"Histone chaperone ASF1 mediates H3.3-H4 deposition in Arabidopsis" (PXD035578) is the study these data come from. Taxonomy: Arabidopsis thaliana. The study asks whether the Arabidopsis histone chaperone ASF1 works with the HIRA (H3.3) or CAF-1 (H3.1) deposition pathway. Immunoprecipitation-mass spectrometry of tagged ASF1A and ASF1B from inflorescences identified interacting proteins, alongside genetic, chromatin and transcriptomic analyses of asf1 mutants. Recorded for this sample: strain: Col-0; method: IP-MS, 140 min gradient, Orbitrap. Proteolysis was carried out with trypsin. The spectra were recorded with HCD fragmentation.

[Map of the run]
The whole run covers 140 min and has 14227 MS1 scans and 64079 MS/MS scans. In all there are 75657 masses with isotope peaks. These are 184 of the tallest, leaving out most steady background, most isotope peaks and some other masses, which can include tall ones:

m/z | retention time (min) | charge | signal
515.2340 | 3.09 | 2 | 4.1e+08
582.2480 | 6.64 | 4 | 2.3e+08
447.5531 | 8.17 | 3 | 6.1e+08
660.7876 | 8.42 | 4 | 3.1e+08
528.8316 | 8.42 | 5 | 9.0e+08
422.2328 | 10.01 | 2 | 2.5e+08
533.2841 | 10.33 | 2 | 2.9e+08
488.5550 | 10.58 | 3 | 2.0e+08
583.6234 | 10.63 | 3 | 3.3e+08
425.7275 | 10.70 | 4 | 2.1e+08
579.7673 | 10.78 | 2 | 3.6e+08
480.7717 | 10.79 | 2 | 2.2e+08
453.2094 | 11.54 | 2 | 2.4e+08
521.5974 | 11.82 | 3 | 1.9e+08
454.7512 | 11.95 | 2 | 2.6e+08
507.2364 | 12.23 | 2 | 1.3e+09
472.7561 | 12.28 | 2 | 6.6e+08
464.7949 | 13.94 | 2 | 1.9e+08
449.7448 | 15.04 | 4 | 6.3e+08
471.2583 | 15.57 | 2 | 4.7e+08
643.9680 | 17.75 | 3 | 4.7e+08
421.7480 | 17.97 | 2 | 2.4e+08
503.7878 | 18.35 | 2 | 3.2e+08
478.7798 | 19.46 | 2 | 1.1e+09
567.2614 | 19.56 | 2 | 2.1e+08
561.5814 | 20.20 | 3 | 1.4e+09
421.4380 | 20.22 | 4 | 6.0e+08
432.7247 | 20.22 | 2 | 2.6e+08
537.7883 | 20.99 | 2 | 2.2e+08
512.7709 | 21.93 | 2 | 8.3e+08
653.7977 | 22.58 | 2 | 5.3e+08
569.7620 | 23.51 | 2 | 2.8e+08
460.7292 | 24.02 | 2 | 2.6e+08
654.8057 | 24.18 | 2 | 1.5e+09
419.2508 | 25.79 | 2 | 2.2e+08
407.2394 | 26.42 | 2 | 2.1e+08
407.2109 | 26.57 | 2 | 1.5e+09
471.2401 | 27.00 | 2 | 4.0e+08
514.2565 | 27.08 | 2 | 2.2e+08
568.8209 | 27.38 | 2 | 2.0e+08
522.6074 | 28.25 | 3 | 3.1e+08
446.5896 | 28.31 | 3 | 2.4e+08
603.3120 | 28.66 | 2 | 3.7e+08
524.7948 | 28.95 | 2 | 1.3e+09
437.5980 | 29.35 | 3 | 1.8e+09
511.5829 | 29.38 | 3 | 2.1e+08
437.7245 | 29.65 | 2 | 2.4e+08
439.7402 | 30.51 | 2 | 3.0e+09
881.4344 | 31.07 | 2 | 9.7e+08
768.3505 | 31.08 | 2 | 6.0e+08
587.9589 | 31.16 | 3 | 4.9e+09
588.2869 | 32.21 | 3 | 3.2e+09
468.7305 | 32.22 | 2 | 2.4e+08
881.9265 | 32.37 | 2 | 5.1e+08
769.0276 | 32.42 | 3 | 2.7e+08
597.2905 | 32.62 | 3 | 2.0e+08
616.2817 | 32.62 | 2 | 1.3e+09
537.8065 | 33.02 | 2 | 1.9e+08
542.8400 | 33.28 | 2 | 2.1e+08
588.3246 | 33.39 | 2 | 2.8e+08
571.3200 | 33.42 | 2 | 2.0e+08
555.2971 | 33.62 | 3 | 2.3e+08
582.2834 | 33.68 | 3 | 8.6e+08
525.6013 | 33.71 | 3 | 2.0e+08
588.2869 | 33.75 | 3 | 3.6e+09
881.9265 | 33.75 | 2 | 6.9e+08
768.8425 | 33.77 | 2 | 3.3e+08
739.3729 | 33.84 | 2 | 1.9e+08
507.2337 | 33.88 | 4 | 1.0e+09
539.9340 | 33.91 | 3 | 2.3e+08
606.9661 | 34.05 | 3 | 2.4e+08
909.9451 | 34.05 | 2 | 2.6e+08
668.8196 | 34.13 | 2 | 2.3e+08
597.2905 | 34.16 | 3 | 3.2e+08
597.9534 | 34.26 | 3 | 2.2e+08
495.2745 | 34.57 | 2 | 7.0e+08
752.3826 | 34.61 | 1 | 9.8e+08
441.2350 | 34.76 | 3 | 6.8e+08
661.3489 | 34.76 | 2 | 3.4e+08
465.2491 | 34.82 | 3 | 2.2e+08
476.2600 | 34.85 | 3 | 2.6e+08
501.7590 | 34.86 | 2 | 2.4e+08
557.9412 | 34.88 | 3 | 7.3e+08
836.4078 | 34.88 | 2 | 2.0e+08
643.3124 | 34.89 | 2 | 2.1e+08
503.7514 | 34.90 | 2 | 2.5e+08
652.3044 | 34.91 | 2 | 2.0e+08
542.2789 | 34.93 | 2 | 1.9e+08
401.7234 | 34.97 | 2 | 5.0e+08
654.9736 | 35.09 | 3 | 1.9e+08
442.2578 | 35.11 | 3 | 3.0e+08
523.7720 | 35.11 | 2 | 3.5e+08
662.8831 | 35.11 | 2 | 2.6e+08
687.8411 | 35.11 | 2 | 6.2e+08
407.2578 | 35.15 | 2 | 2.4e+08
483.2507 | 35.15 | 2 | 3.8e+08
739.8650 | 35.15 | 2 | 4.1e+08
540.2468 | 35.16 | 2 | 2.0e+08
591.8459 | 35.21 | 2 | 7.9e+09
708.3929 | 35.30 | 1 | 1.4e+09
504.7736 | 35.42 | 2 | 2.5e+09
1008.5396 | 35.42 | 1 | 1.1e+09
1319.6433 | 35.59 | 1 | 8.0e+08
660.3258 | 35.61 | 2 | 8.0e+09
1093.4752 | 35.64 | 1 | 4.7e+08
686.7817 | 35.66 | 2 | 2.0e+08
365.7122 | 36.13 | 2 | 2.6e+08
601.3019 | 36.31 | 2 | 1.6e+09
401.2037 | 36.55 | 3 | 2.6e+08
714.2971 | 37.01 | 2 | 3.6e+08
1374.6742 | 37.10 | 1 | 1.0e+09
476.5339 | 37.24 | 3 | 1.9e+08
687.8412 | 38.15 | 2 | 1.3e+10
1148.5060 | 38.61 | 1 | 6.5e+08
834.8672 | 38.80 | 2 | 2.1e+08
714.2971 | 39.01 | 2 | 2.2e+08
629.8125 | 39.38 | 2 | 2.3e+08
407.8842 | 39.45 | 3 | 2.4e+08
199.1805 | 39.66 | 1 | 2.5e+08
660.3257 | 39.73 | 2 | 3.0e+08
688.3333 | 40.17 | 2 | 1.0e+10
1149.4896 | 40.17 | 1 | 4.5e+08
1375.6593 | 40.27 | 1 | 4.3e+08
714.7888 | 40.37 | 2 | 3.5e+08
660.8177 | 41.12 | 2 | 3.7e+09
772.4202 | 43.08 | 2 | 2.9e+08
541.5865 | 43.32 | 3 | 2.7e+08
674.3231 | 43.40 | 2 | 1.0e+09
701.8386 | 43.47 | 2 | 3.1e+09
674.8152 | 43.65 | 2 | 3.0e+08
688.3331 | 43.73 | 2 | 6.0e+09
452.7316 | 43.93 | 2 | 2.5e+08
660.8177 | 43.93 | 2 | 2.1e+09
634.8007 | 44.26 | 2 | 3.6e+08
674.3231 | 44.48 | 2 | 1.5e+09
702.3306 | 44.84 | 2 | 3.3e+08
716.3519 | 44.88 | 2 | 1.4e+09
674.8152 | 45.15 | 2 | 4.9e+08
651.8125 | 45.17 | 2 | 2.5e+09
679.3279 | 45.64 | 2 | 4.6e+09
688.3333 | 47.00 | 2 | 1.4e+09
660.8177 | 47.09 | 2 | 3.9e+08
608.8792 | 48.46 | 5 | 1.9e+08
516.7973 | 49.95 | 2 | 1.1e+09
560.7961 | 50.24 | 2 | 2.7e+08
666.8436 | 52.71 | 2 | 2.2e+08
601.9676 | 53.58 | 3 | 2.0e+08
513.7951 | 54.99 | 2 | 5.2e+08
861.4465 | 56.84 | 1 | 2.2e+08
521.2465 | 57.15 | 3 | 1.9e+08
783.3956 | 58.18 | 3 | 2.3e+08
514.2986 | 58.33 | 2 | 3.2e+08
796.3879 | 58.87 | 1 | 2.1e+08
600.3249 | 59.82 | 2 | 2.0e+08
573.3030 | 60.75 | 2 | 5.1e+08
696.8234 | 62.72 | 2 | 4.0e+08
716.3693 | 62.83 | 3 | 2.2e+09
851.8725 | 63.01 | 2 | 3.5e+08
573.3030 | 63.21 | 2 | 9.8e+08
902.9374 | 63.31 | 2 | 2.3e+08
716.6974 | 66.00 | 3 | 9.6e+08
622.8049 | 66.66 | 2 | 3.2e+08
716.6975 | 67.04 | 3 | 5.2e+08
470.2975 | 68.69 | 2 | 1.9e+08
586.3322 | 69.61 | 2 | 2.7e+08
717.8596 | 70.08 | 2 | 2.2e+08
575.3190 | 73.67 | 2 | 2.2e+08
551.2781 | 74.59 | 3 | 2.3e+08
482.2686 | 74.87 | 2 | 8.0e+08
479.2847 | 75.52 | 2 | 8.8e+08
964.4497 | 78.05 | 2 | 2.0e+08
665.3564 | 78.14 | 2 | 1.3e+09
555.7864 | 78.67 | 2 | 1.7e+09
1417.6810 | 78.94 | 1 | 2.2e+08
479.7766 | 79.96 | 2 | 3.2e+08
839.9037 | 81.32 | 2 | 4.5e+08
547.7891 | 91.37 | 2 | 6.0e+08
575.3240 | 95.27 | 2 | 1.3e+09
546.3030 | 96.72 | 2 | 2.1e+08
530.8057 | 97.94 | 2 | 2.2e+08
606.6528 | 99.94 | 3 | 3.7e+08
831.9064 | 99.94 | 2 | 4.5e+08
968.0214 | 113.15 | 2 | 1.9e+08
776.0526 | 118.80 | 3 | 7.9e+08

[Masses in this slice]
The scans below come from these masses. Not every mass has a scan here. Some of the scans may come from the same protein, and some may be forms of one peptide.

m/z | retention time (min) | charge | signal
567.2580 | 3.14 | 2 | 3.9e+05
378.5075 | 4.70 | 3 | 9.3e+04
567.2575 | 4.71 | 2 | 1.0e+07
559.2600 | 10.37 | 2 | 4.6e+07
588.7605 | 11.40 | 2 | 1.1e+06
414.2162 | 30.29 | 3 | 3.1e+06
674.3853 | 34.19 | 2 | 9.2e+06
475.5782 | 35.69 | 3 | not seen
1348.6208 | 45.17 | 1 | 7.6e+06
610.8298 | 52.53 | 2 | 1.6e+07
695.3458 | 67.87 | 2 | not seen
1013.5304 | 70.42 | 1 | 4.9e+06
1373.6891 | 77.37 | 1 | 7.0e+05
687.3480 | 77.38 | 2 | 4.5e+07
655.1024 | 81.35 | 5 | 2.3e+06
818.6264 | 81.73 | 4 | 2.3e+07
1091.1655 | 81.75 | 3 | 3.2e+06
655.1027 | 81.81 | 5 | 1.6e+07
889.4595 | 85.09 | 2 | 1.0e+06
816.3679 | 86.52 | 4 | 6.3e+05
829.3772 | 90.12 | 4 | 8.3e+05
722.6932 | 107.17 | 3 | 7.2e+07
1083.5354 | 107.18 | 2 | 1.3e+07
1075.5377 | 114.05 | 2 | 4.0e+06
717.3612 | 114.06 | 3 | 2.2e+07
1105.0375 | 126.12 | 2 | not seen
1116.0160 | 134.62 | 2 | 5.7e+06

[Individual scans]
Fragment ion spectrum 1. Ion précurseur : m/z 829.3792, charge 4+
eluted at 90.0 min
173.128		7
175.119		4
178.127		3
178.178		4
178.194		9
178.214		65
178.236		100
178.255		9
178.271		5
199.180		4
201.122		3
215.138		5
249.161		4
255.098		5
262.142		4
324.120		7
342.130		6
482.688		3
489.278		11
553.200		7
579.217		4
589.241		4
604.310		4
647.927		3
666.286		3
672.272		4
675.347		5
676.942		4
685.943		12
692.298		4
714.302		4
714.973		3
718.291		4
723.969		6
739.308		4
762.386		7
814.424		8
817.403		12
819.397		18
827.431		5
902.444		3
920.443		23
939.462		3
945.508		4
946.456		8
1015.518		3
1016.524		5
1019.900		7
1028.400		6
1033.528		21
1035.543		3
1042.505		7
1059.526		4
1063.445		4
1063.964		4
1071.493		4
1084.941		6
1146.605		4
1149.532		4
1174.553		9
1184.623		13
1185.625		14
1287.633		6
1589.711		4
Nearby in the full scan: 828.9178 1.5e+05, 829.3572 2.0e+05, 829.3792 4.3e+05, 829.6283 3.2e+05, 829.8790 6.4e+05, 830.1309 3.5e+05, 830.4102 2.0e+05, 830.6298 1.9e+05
What it could be:
- [Carbamyl]-AHDADLHC[Carbamidomethyl]VDWNPHDDNLILTGSADNTVR	0.75
Ions assigned: y1 175.119; y4 489.278; y5 604.310; y6 675.347; y7 762.386; y8 819.397; y9 920.443; y10 1033.528; y11 1146.605; b5 553.200; b6 666.286; b10++ 589.241; b12++ 739.308; b16+++ 647.927; b17++ 1028.400; b17+++ 685.943; b18++ 1084.941; y9-H2O 902.444; y10-H2O 1015.518; b17-NH3++ 1019.900; internal PHDDN 579.217; internal PHDDNL 692.298

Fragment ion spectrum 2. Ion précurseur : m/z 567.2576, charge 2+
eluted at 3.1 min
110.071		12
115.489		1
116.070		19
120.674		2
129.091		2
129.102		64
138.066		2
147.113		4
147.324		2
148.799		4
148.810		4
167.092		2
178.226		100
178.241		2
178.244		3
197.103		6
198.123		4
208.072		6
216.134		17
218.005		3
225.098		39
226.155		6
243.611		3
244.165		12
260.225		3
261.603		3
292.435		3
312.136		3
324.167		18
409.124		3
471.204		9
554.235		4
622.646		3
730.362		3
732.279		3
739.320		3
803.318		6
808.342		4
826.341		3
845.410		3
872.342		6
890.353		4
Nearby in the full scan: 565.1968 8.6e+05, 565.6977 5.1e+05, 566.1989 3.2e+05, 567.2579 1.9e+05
What it could be:
- SHVM[Oxidation]TC[Carbamidomethyl]ASKP	0.99
Ions assigned: y1 116.070; y2 244.165; b2 225.098; b3 324.167; b4 471.204; b6 732.279; b7 803.318; b8 890.353; y2-H2O 226.155; b5-H2O 554.235; b7-CH4SO 739.320; b8-H2O 872.342; a2 197.103; internal M[Oxidation]TC[Carbamidomethyl] 409.124; imm H 110.071

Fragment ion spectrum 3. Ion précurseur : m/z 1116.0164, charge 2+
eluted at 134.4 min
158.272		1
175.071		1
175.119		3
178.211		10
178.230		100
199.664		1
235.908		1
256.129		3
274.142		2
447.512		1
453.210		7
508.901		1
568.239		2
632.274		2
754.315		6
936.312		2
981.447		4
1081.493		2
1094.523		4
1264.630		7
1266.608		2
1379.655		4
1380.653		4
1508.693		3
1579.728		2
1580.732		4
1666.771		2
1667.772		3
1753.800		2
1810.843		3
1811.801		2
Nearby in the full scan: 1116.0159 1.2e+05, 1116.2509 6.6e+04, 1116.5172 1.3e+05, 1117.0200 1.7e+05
What it could be:
- SSVFGSSAEDGLLNIWDYDR	0.99
Ions assigned: y1 175.119; y3 453.210; y4 568.239; y5 754.315; y7 981.447; y8 1094.523; y10 1264.630; y11 1379.655; y12 1508.693; y13 1579.728; y14 1666.771; y15 1753.800; y16 1810.843; b2 175.071; b3 274.142; b3-H2O 256.129; y11 M+1 1380.653; y13 M+1 1580.732; y14 M+1 1667.772

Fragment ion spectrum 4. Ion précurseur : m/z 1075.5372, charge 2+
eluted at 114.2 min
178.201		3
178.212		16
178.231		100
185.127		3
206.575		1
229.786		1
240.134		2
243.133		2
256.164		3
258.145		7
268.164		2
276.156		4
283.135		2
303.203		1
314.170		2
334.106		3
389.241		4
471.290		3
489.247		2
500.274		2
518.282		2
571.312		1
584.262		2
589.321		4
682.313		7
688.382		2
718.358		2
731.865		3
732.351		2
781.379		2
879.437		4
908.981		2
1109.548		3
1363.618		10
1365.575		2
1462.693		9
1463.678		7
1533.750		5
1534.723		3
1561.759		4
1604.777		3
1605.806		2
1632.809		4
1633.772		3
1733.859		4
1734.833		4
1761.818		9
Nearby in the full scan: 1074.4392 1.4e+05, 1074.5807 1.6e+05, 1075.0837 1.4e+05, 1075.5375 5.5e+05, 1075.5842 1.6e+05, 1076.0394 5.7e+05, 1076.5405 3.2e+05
What it could be:
- MSDLIYRPEEEVVAELEK	0.90
Ions assigned: y2 276.156; y3 389.241; y4 518.282; y5 589.321; y6 688.382; y15++ 908.981; b3 334.106; b7 879.437; b11 1363.618; b11++ 682.313; b12 1462.693; b13 1561.759; b13++ 781.379; b14 1632.809; b15 1761.818; y2-H2O 258.145; y4-H2O 500.274; y5-H2O 571.312; internal AEL 314.170

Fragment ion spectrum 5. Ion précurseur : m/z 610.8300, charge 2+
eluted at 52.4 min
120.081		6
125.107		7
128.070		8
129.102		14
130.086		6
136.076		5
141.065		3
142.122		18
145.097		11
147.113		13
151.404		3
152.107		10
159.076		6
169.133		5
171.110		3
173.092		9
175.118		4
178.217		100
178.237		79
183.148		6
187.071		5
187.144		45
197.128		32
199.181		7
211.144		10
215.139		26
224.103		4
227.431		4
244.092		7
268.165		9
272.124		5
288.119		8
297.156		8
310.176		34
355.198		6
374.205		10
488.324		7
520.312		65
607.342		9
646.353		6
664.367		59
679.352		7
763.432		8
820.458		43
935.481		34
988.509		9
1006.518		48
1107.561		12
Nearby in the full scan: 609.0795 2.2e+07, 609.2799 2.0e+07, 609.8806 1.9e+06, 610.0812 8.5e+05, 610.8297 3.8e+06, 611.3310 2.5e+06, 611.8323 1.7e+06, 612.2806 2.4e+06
What it could be:
- LTAN[Deamidated]GVGSPIYK	0.99
Ions assigned: y1 147.113; y2 310.176; y4 520.312; y5 607.342; y6 664.367; y7 763.432; y8 820.458; y9 935.481; y10 1006.518; y11 1107.561; b2 215.139; y1-H2O 129.102; y1-NH3 130.086; y6-H2O 646.353; y10-H2O 988.509; b2-H2O 197.128; b3-H2O 268.165; a2 187.144; internal TA-CO 145.097; internal AN[Deamidated]-CO 159.076; internal TA 173.092; internal PI-CO 183.148; internal AN[Deamidated] 187.071; internal PI 211.144; internal AN[Deamidated]G 244.092; internal N[Deamidated]GV 272.124; internal TAN[Deamidated] 288.119; internal GSPI 355.198; internal PIY 374.205; imm Y 136.076

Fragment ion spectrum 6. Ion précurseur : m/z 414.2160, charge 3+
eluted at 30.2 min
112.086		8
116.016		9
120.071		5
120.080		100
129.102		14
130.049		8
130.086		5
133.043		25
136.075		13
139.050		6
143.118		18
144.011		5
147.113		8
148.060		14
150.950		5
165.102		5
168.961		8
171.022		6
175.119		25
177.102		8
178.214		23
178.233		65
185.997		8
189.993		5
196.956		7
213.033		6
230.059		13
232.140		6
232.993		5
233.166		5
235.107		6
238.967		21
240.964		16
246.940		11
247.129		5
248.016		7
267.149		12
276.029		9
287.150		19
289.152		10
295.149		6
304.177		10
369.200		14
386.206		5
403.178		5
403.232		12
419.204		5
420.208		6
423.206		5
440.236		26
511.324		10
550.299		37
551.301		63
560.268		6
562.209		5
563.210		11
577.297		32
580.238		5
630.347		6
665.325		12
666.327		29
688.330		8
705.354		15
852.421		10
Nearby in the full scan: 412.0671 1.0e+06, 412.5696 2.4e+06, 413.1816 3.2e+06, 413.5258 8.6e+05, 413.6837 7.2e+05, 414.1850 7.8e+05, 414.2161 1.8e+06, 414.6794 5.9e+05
What it could be:
- AGLFFQHAGHR	0.99
Ions assigned: y1 175.119; y3 369.200; y4 440.236; y5 577.297; y5++ 289.152; y6 705.354; y7 852.421; y2-NH3 295.149; y4-NH3 423.206; y5-NH3 560.268; y6-NH3 688.330; imm R-NH3 112.086; imm F 120.080

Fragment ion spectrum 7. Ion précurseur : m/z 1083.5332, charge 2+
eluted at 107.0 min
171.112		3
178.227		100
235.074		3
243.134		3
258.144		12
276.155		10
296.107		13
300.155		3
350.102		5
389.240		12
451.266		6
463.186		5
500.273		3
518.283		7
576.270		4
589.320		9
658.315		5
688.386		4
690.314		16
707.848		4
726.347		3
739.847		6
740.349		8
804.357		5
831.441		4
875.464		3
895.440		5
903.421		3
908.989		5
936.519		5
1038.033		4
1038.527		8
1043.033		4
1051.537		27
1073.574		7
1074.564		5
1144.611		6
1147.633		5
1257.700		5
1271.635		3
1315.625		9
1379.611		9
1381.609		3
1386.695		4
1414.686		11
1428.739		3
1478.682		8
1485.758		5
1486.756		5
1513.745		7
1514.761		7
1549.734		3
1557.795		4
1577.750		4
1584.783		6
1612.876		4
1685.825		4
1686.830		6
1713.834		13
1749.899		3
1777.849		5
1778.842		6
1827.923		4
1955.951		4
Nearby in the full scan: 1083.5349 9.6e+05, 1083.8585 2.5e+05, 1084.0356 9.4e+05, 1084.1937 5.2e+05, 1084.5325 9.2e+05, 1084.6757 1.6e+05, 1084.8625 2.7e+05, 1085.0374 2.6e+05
Relative to scan 4, the neutral mass is about 15.99 Da heavier. Recurring here: that scan's y2, y3, y4, y5, y6 and y15++. Shifted by that mass, divided by the ion's charge: that scan's b3 to 350.102, b7 to 895.440, b11 to 1379.611, b11++ to 690.314, b12 to 1478.682.
What it could be:
- M[Oxidation]SDLIYRPEEEVVAELEK	0.99
Ions assigned: y2 276.155; y3 389.240; y4 518.283; y5 589.320; y6 688.386; y11 1271.635; y15++ 908.989; b2 235.074; b3 350.102; b4 463.186; b5 576.270; b7 895.440; b11 1379.611; b11++ 690.314; b12 1478.682; b12++ 739.847; b13 1577.750; b15 1777.849; y2-H2O 258.144; y4-H2O 500.273; b7-CH4SO 831.441; b11-CH4SO 1315.625; b12-CH4SO 1414.686; b13-CH4SO 1513.745; b14-CH4SO 1584.783; b15-CH4SO 1713.834; b17-CH4SO 1955.951; p-CH4SO++ 1051.537; internal VAE 300.155; b12++ M+1 740.349; b13-CH4SO M+1 1514.761; b15 M+1 1778.842

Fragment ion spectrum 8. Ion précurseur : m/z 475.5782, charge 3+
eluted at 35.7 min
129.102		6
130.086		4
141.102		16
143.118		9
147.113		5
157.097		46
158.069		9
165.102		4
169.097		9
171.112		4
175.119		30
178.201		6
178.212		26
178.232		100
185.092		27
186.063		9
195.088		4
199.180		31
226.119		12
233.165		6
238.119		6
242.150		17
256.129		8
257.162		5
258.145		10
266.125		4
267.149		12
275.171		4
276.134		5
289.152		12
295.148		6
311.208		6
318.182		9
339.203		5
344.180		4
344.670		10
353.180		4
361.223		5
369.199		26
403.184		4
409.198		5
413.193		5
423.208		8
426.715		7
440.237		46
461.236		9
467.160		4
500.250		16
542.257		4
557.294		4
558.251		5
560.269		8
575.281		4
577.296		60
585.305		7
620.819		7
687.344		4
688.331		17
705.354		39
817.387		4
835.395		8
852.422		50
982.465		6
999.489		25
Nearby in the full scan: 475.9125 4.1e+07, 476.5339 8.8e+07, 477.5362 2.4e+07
Relative to scan 6, the neutral mass is about 184.09 Da heavier. The peaks in common include scan 6's y1, y3, y4, y5, y5++, y6 and y7.
What it could be:
- SPAGLFFQHAGHR	0.99
Ions assigned: y1 175.119; y3 369.199; y4 440.237; y5 577.296; y5++ 289.152; y6 705.354; y6++ 353.180; y7 852.422; y7++ 426.715; y8 999.489; y8++ 500.250; y10++ 585.305; y11++ 620.819; b2 185.092; b3 256.129; y2-NH3 295.148; y4-NH3 423.208; y5-NH3 560.269; y6-NH3 688.331; y6-NH3++ 344.670; y7-NH3 835.395; y8-NH3 982.465; b3-H2O 238.119; a2 157.097; internal PA-CO 141.102; internal GL-CO 143.118; internal PA 169.097; internal GL 171.112; internal GH 195.088; internal PAG 226.119; internal AGL 242.150; internal QH 266.125; internal FQ 276.134; internal GLF 318.182; internal PAGL 339.203; internal HAGH 403.184; internal FQH 413.193

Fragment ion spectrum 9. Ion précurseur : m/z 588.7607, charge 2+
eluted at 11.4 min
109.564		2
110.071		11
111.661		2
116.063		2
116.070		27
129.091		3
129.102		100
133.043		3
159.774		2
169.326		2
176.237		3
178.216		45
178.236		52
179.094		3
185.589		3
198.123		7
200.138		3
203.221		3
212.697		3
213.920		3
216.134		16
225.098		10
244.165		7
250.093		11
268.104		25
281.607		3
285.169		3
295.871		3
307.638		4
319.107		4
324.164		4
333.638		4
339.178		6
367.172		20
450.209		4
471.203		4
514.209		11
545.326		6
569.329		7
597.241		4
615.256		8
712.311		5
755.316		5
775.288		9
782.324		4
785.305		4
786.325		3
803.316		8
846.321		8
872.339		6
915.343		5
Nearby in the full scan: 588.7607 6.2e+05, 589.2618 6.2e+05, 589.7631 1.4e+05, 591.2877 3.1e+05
Compared with scan 2, this peptide measures about 43.01 Da heavier. Recurring here: that scan's y1 and y2. Shifted by that mass: scan 2's b2 to 268.104, b3 to 367.172, b4 to 514.209, b6 to 775.288, b7 to 846.321.
What it could be:
- [Carbamyl]-SHVM[Oxidation]TC[Carbamidomethyl]ASKP	0.90
Ions assigned: y1 116.070; y2 244.165; b2 268.104; b3 367.172; b4 514.209; b5 615.256; b6 775.288; b7 846.321; b2-H2O 250.093; b4-CH4SO 450.209; b5-H2O 597.241; b7-CH4SO 782.324; b8-H2O 915.343; a3 339.178; internal C[Carbamidomethyl]AS 319.107; imm H 110.071; imm C(cam) 133.043

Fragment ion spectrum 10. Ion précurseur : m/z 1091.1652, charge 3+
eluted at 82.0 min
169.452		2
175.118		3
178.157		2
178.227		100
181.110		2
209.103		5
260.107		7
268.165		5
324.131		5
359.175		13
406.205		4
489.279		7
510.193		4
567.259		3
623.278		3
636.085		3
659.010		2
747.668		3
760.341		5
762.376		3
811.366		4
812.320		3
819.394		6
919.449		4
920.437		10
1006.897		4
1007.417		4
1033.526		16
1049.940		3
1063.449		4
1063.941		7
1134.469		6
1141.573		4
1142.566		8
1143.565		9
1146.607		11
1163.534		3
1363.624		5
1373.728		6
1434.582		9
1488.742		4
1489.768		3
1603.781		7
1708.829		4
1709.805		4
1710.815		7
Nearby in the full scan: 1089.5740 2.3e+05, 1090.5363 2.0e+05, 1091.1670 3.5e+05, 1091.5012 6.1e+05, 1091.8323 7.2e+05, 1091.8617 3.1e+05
What it could be:
- AHDADLHC[Carbamidomethyl]VDWNPHDDNLILTGSADNTVR	0.99
Ions assigned: y1 175.118; y4 489.279; y7 762.376; y8 819.394; y9 920.437; y10 1033.526; y11 1146.607; y13 1373.728; y14 1488.742; y15 1603.781; y17++ 919.449; b2 209.103; b3 324.131; b5 510.193; b6 623.278; b7 760.341; b10 1134.469; b12 1434.582; b17++ 1006.897; b18++ 1063.449; a2 181.110

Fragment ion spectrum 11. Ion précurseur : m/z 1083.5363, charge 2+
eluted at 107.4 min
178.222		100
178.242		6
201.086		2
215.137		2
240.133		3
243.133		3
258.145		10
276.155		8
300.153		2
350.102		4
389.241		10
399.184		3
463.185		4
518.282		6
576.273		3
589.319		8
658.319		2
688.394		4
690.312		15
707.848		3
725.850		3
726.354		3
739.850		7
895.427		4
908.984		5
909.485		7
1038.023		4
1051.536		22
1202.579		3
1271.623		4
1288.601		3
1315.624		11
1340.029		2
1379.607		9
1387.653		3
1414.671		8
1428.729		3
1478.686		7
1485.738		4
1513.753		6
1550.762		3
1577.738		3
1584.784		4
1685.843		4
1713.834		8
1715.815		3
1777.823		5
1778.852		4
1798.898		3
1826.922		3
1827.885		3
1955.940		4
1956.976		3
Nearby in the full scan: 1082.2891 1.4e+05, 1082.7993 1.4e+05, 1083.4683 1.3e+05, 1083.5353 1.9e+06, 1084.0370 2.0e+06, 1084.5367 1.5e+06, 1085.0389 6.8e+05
Same precursor as scan 7 and at about the same time. The peaks in common include scan 7's b15, y2, y3, y4, y5, y6, y11 and y15++.
What it could be:
- M[Oxidation]SDLIYRPEEEVVAELEK	0.99
Ions assigned: y2 276.155; y3 389.241; y4 518.282; y5 589.319; y6 688.394; y11 1271.623; y15++ 908.984; b3 350.102; b4 463.185; b5 576.273; b7 895.427; b11 1379.607; b11++ 690.312; b12 1478.686; b12++ 739.850; b13 1577.738; b15 1777.823; y2-H2O 258.145; y14-H2O 1685.843; b4-CH4SO 399.184; b11-CH4SO 1315.624; b13-CH4SO 1513.753; b14-CH4SO 1584.784; b15-CH4SO 1713.834; b16-CH4SO 1826.922; p-CH4SO++ 1051.536; internal VAE 300.153; y15++ M+1 909.485

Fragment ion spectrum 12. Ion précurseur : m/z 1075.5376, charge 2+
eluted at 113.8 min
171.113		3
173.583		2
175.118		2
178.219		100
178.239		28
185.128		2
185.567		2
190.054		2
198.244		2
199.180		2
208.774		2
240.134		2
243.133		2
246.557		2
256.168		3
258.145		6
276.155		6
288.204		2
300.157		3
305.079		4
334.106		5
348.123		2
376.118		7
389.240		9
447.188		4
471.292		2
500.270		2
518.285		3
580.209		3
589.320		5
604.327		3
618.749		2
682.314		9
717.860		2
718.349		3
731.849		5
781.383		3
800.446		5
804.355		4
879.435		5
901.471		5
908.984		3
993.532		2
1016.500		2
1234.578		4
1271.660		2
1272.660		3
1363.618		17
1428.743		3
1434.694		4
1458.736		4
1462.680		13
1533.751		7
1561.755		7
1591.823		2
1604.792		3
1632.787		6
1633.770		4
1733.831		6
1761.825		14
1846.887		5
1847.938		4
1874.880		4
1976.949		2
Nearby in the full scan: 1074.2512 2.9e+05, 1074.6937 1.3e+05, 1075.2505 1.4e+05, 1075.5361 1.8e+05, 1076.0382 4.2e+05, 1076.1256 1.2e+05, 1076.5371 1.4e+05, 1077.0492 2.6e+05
The same precursor as scan 4 and at about the same time. Shared peaks include that scan's b13++, b14, b15, y2, y3, y4, y5 and y15++.
What it could be:
- MSDLIYRPEEEVVAELEK	0.98
Ions assigned: y2 276.155; y3 389.240; y4 518.285; y5 589.320; y15++ 908.984; b3 334.106; b4 447.188; b7 879.435; b10 1234.578; b11 1363.618; b11++ 682.314; b12 1462.680; b12++ 731.849; b13 1561.755; b13++ 781.383; b14 1632.787; b15 1761.825; y2-H2O 258.145; y4-H2O 500.270; a12 1434.694; a13 1533.751; a14 1604.792; a15 1733.831; internal VAE 300.157

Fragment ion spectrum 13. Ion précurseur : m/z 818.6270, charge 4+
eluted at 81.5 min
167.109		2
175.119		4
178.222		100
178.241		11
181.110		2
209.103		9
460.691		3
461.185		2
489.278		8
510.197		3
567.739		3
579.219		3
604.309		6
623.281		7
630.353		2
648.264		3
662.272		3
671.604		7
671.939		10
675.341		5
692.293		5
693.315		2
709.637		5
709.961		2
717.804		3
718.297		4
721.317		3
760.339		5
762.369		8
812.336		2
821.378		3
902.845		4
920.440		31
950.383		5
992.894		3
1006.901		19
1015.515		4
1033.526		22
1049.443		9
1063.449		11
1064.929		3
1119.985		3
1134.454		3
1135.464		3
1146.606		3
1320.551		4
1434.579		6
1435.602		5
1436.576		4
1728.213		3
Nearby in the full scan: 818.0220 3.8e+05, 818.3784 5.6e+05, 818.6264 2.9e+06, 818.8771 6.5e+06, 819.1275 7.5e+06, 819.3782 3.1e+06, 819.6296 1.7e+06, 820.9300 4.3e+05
Same neutral mass as scan 10, at another charge. Recurring here: that scan's b17++, b18++, y1, y4, y7, y9, y10 and y11.
What it could be:
- AHDADLHC[Carbamidomethyl]VDWNPHDDNLILTGSADNTVR	0.99
Ions assigned: y1 175.119; y4 489.278; y5 604.309; y6 675.341; y7 762.369; y9 920.440; y10 1033.526; y11 1146.606; y12++ 630.353; b2 209.103; b5 510.197; b6 623.281; b7 760.339; b8++ 460.691; b10 1134.454; b10++ 567.739; b11 1320.551; b12 1434.579; b12++ 717.804; b17++ 1006.901; b17+++ 671.604; b18++ 1063.449; b19++ 1119.985; y10-H2O 1015.515; a2 181.110; internal PHDDN 579.219; b17+++ M+1 671.939; b10 M+1 1135.464

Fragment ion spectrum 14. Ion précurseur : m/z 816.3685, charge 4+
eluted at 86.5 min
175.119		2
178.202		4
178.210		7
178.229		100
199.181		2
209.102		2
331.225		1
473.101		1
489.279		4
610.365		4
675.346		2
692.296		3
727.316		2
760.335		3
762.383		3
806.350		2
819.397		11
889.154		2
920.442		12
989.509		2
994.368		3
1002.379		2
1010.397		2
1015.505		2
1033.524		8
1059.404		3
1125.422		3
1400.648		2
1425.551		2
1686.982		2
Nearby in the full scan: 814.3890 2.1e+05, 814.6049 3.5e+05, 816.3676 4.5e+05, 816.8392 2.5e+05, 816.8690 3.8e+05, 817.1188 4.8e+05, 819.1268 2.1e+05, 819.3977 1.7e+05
What it could be:
- AHDADLHC[Trioxidation]VDWNPHDDNLILTGSADNTVR	0.40
Ions assigned: y1 175.119; y4 489.279; y6 675.346; y7 762.383; y8 819.397; y9 920.442; y10 1033.524; b2 209.102; b7 760.335; b9 1010.397; b10 1125.422; b12 1425.551; b17++ 1002.379; y10-H2O 1015.505; internal PHDDNL 692.296

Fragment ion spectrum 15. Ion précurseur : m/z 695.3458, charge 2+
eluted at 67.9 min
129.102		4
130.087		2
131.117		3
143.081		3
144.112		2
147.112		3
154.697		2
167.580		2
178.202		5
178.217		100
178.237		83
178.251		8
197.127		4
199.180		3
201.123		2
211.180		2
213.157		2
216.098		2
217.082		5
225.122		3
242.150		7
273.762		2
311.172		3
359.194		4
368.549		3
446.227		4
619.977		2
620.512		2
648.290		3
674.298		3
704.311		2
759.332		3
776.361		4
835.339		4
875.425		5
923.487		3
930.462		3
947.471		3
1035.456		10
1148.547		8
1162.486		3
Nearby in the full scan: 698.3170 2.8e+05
What it could be:
- AAVLC[Carbamidomethyl]VQW[Oxidation]SPDK	0.90
Ions assigned: y1 147.112; y3 359.194; y4 446.227; y5 648.290; y6 776.361; y7 875.425; y8 1035.456; y9 1148.547; b2 143.081; b3 242.150; y1-H2O 129.102; y1-NH3 130.087; y6-NH3 759.332

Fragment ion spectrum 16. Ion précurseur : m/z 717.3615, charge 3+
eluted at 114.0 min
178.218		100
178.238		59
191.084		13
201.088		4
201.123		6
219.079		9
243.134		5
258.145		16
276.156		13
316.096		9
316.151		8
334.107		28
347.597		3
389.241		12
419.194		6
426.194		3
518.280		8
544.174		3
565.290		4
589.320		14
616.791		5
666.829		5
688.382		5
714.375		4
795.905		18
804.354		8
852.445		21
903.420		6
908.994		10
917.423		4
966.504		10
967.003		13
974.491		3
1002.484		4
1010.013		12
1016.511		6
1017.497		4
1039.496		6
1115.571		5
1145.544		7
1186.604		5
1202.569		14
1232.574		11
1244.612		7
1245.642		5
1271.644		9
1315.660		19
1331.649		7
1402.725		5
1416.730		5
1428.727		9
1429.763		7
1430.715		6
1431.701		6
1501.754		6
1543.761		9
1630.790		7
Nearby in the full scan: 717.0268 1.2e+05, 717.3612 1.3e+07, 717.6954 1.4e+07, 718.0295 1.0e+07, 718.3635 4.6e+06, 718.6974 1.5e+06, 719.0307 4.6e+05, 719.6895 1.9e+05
Same neutral mass as scan 12, at another charge and at about the same time. The peaks in common include scan 12's b3, y2, y3, y4, y5 and y15++.
What it could be:
- MSDLIYRPEEEVVAELEK	0.99
Ions assigned: y2 276.156; y3 389.241; y4 518.280; y5 589.320; y6 688.382; y11 1271.644; y12++ 714.375; y13++ 795.905; y14++ 852.445; y15++ 908.994; y16++ 966.504; y17++ 1010.013; b2 219.079; b3 334.107; b17++ 1002.484; y2-H2O 258.145; b3-H2O 316.096; b13-H2O 1543.761; a2 191.084; internal SDL 316.151; y16++ M+1 967.003

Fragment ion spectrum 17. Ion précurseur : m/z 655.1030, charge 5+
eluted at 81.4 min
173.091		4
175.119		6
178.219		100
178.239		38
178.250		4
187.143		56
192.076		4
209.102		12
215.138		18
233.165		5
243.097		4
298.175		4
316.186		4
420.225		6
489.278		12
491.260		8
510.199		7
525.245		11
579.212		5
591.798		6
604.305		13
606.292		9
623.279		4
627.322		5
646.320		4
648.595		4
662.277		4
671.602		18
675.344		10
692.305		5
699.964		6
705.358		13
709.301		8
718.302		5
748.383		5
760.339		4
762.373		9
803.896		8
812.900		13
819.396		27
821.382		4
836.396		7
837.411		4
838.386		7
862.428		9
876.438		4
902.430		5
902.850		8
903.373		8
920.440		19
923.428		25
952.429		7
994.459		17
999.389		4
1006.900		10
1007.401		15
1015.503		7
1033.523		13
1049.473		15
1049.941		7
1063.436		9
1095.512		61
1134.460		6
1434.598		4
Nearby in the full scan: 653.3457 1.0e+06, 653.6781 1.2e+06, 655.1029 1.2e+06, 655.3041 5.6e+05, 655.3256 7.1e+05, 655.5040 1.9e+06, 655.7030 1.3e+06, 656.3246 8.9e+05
The same neutral mass as scan 13, at another charge and at about the same time. Shared peaks include scan 13's b18++, y1, y4, y5, y6, y7, y9 and y10.
What it could be:
- AHDADLHC[Carbamidomethyl]VDWNPHDDNLILTGSADNTVR	0.99
Ions assigned: y1 175.119; y4 489.278; y5 604.305; y6 675.344; y7 762.373; y8 819.396; y9 920.440; y10 1033.523; b2 209.102; b5 510.199; b6 623.279; b7 760.339; b10 1134.460; b12 1434.598; b17++ 1006.900; b17+++ 671.602; b18++ 1063.436; b18+++ 709.301; y9-H2O 902.430; y10-H2O 1015.503; y16-NH3++ 862.428; internal PHDDN 579.212; b17++ M+1 1007.401

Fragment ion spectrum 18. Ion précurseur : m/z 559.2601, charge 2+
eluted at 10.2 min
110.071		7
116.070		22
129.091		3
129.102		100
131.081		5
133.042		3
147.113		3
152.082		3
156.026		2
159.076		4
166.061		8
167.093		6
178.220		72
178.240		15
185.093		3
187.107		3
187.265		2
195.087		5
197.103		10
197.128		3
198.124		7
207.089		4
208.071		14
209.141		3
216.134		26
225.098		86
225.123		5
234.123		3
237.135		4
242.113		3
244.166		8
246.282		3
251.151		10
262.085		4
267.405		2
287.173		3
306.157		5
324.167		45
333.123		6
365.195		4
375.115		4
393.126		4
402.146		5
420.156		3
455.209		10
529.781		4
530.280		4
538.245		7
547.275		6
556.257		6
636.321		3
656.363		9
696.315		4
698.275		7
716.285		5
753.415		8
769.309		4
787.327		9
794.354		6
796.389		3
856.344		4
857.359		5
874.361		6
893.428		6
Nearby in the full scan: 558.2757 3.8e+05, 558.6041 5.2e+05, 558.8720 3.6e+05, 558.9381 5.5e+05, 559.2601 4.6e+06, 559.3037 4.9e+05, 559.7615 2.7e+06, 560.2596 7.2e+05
Relative to scan 2, the neutral mass is about 16.00 Da lighter. Shared peaks include that scan's b2, b3, y1 and y2. Shifted by that mass: scan 2's b4 to 455.209, b6 to 716.285, b7 to 787.327, b8 to 874.361.
What it could be:
- SHVMTC[Carbamidomethyl]ASKP	0.99
Ions assigned: y1 116.070; y2 244.166; y7 794.354; y8 893.428; b2 225.098; b3 324.167; b4 455.209; b5 556.257; b6 716.285; b7 787.327; b8 874.361; b2-H2O 207.089; b3-H2O 306.157; b5-H2O 538.245; b6-H2O 698.275; b7-H2O 769.309; b8-H2O 856.344; a2 197.103; internal ASK 287.173; internal TC[Carbamidomethyl]A 333.123; internal MTC[Carbamidomethyl]-H2O 375.115; internal MTC[Carbamidomethyl] 393.126; internal TC[Carbamidomethyl]AS 420.156; imm H 110.071; imm C(cam) 133.042

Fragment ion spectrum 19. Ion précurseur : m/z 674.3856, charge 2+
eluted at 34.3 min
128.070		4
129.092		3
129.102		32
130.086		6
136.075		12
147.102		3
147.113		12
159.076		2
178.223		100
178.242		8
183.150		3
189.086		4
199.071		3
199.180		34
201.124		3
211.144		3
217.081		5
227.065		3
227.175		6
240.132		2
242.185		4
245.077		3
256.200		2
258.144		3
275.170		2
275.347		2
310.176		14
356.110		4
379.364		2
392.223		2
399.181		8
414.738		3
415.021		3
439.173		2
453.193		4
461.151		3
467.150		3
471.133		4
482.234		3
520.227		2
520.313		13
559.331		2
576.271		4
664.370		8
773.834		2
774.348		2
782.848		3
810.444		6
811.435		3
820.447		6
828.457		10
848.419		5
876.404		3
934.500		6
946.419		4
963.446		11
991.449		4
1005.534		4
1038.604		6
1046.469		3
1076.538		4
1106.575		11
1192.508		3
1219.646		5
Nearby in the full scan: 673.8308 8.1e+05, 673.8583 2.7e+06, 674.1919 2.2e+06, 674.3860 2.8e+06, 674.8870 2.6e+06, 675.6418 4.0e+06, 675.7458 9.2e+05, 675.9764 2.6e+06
Against scan 5, this peptide measures about 127.11 Da heavier. Recurring here: scan 5's y1, y2, y4, y6 and y8.
What it could be:
- KLTANGVGSPIYK	0.99
Ions assigned: y1 147.113; y2 310.176; y4 520.313; y6 664.370; y8 820.447; y9 934.500; y10 1005.534; y11 1106.575; y12 1219.646; b2 242.185; b9 828.457; b9++ 414.738; b11 1038.604; y1-H2O 129.102; y1-NH3 130.086; b9-H2O 810.444; b9-NH3 811.435; imm Y 136.075

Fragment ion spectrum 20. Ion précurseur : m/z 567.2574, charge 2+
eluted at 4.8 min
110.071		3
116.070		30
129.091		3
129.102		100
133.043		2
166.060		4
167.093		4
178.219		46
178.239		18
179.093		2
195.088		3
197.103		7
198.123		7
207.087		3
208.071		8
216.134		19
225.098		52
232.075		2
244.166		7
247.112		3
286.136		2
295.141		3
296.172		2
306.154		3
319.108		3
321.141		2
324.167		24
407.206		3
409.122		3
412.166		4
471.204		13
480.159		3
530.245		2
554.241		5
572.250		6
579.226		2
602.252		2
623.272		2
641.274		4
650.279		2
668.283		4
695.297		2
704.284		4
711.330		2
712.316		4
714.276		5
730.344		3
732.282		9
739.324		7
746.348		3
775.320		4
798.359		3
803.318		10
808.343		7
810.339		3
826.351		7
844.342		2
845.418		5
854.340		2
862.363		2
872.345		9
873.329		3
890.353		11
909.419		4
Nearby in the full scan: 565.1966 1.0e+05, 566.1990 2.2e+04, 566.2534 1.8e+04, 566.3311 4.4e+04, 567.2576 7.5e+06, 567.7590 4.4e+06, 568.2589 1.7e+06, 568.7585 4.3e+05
Same precursor as scan 2, but 2 min later. Recurring here: that scan's b2, b3, b4, b6, b7, b8, y1 and y2.
What it could be:
- SHVM[Oxidation]TC[Carbamidomethyl]ASKP	0.99
Ions assigned: y1 116.070; y2 244.166; y8 909.419; b2 225.098; b3 324.167; b4 471.204; b5 572.250; b6 732.282; b7 803.318; b8 890.353; y7-CH4SO 746.348; y8-CH4SO 845.418; b2-H2O 207.087; b3-H2O 306.154; b4-CH4SO 407.206; b5-H2O 554.241; b6-CH4SO 668.283; b6-H2O 714.276; b7-CH4SO 739.324; b8-CH4SO 826.351; b8-H2O 872.345; a2 197.103; a3 296.172; a6 704.284; a7 775.320; internal C[Carbamidomethyl]AS 319.108; internal M[Oxidation]TC[Carbamidomethyl] 409.122; internal M[Oxidation]TC[Carbamidomethyl]A 480.159; imm H 110.071; imm C(cam) 133.043

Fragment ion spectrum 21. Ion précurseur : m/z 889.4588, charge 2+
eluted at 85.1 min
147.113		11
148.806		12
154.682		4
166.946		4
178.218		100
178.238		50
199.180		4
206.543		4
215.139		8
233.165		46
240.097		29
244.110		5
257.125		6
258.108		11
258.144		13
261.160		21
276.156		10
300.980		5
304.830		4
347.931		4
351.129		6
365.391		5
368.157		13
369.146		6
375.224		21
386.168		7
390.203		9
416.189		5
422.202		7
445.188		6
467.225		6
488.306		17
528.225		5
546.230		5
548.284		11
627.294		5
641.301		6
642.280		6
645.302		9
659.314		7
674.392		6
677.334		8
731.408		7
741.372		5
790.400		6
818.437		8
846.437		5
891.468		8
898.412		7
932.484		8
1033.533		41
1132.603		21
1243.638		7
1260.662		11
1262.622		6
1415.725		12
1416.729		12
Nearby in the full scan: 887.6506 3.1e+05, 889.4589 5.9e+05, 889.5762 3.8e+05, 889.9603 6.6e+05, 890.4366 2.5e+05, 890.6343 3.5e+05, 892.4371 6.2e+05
What it could be:
- FIEQQVTNSGWIVEK	0.99
Ions assigned: y1 147.113; y2 276.156; y3 375.224; y4 488.306; y5 674.392; y6 731.408; y7 818.437; y8 932.484; y9 1033.533; y10 1132.603; y11 1260.662; b2 261.160; b3 390.203; b7 846.437; y2-H2O 258.144; y11-NH3 1243.638; a2 233.165; internal EQQ-H2O 368.157; internal EQQ 386.168

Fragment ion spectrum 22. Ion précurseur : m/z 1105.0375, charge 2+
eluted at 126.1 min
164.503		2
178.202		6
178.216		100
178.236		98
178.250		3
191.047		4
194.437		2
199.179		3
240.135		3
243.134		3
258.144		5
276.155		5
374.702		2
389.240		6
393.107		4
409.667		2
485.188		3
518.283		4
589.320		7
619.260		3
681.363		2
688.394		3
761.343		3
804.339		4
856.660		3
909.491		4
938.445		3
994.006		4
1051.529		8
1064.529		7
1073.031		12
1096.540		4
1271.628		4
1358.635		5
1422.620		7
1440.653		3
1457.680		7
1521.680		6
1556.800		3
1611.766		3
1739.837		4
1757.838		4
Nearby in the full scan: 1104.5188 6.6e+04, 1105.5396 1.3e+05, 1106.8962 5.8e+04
Relative to scan 11, the neutral mass is about 43.00 Da heavier. The peaks in common include scan 11's y2, y3, y4, y5, y6 and y11. Shifted by that mass, divided by the ion's charge: scan 11's b3 to 393.107, b7 to 938.445, b11 to 1422.620, b12 to 1521.680, b12++ to 761.343.
What it could be:
- [Carbamyl]-M[Oxidation]SDLIYRPEEEVVAELEK	0.90
Ions assigned: y2 276.155; y3 389.240; y4 518.283; y5 589.320; y6 688.394; y11 1271.628; b1 191.047; b3 393.107; b7 938.445; b11 1422.620; b12 1521.680; b12++ 761.343; y2-H2O 258.144; b12-CH4SO 1457.680; p-CH4SO++ 1073.031; p-NH3++ 1096.540

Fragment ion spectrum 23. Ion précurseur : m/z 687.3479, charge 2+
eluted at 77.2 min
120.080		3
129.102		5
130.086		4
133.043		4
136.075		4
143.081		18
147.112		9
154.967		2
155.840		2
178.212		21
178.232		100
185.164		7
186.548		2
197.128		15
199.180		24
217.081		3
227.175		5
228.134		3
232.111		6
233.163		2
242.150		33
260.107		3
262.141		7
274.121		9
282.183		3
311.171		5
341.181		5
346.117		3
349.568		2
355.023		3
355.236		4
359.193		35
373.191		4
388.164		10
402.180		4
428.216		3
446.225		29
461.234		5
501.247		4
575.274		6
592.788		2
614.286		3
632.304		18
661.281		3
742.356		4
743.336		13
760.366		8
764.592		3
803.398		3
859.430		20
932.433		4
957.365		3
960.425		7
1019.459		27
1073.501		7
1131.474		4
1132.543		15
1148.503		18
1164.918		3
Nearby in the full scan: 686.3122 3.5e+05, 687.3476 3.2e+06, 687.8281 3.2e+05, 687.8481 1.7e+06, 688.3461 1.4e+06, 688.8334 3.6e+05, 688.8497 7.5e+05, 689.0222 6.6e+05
Relative to scan 15, the neutral mass is about 16.00 Da lighter. Recurring here: that scan's b2, b3, y1, y3 and y4. Moved by the same mass: scan 15's y5 to 632.304, y6 to 760.366, y7 to 859.430, y8 to 1019.459, y9 to 1132.543.
What it could be:
- AAVLC[Carbamidomethyl]VQWSPDK	0.99
Ions assigned: y1 147.112; y2 262.141; y3 359.193; y4 446.225; y5 632.304; y6 760.366; y7 859.430; y8 1019.459; y9 1132.543; b2 143.081; b3 242.150; b4 355.236; y1-H2O 129.102; y1-NH3 130.086; y3-H2O 341.181; y4-H2O 428.216; y5-H2O 614.286; y6-H2O 742.356; y6-NH3 743.336; internal VQ 228.134; internal C[Carbamidomethyl]V-CO 232.111; internal C[Carbamidomethyl]V 260.107; internal LC[Carbamidomethyl] 274.121; internal VLC[Carbamidomethyl] 373.191; internal C[Carbamidomethyl]VQ 388.164; internal QWS 402.180; internal LC[Carbamidomethyl]VQ 501.247; imm C(cam) 133.043

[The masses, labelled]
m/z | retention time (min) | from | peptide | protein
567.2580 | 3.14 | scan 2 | SHVM[Oxidation]TC[Carbamidomethyl]ASKP | MSI4
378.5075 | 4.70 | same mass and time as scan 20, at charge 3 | SHVM[Oxidation]TC[Carbamidomethyl]ASKP | MSI4
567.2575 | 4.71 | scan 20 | SHVM[Oxidation]TC[Carbamidomethyl]ASKP | MSI4
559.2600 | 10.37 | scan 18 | SHVMTC[Carbamidomethyl]ASKP | MSI4
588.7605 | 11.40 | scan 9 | [Carbamyl]-SHVM[Oxidation]TC[Carbamidomethyl]ASKP | MSI4
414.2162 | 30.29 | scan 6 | AGLFFQHAGHR | MSI4
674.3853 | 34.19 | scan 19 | KLTANGVGSPIYK | MSI4
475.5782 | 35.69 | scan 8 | SPAGLFFQHAGHR | MSI4
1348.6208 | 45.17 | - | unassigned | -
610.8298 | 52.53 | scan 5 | LTAN[Deamidated]GVGSPIYK | MSI4
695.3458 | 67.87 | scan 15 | AAVLC[Carbamidomethyl]VQW[Oxidation]SPDK | MSI4 (or a close relative)
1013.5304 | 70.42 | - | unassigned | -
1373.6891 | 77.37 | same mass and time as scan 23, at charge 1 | AAVLC[Carbamidomethyl]VQWSPDK | MSI4 (or a close relative)
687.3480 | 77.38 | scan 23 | AAVLC[Carbamidomethyl]VQWSPDK | MSI4 (or a close relative)
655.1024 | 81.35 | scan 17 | AHDADLHC[Carbamidomethyl]VDWNPHDDNLILTGSADNTVR | MSI4
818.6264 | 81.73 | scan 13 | AHDADLHC[Carbamidomethyl]VDWNPHDDNLILTGSADNTVR | MSI4
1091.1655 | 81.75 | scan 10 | AHDADLHC[Carbamidomethyl]VDWNPHDDNLILTGSADNTVR | MSI4
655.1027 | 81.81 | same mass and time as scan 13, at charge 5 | AHDADLHC[Carbamidomethyl]VDWNPHDDNLILTGSADNTVR | MSI4
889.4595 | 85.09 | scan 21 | FIEQQVTNSGWIVEK | TIF3K1
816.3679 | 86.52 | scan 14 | AHDADLHC[Trioxidation]VDWNPHDDNLILTGSADNTVR (only a guess) | MSI4, if the peptide is right
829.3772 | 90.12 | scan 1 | [Carbamyl]-AHDADLHC[Carbamidomethyl]VDWNPHDDNLILTGSADNTVR (uncertain) | MSI4, if the peptide is right
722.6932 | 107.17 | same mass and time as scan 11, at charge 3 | M[Oxidation]SDLIYRPEEEVVAELEK | MSI4
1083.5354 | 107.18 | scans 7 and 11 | M[Oxidation]SDLIYRPEEEVVAELEK | MSI4
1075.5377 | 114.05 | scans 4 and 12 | MSDLIYRPEEEVVAELEK | MSI4
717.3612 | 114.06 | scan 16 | MSDLIYRPEEEVVAELEK | MSI4
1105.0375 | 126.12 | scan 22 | [Carbamyl]-M[Oxidation]SDLIYRPEEEVVAELEK | MSI4
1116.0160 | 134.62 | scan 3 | SSVFGSSAEDGLLNIWDYDR | MSI4

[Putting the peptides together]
- Scans 2, 3, 4, 5, 6, 7, 8, 9, 10, 11, 12, 13, 15, 16, 17, 18, 19, 20, 22 and 23: 9 peptides of WD-40 repeat-containing protein MSI4 (MSI4, O22607). These scans cover residues 335-363, 369-381, 387-418, 429-441, 478-495 and 498-507 of its 507 residues. 1 of the peptides could also come from a close relative. Scans 1 and 14 may belong here too.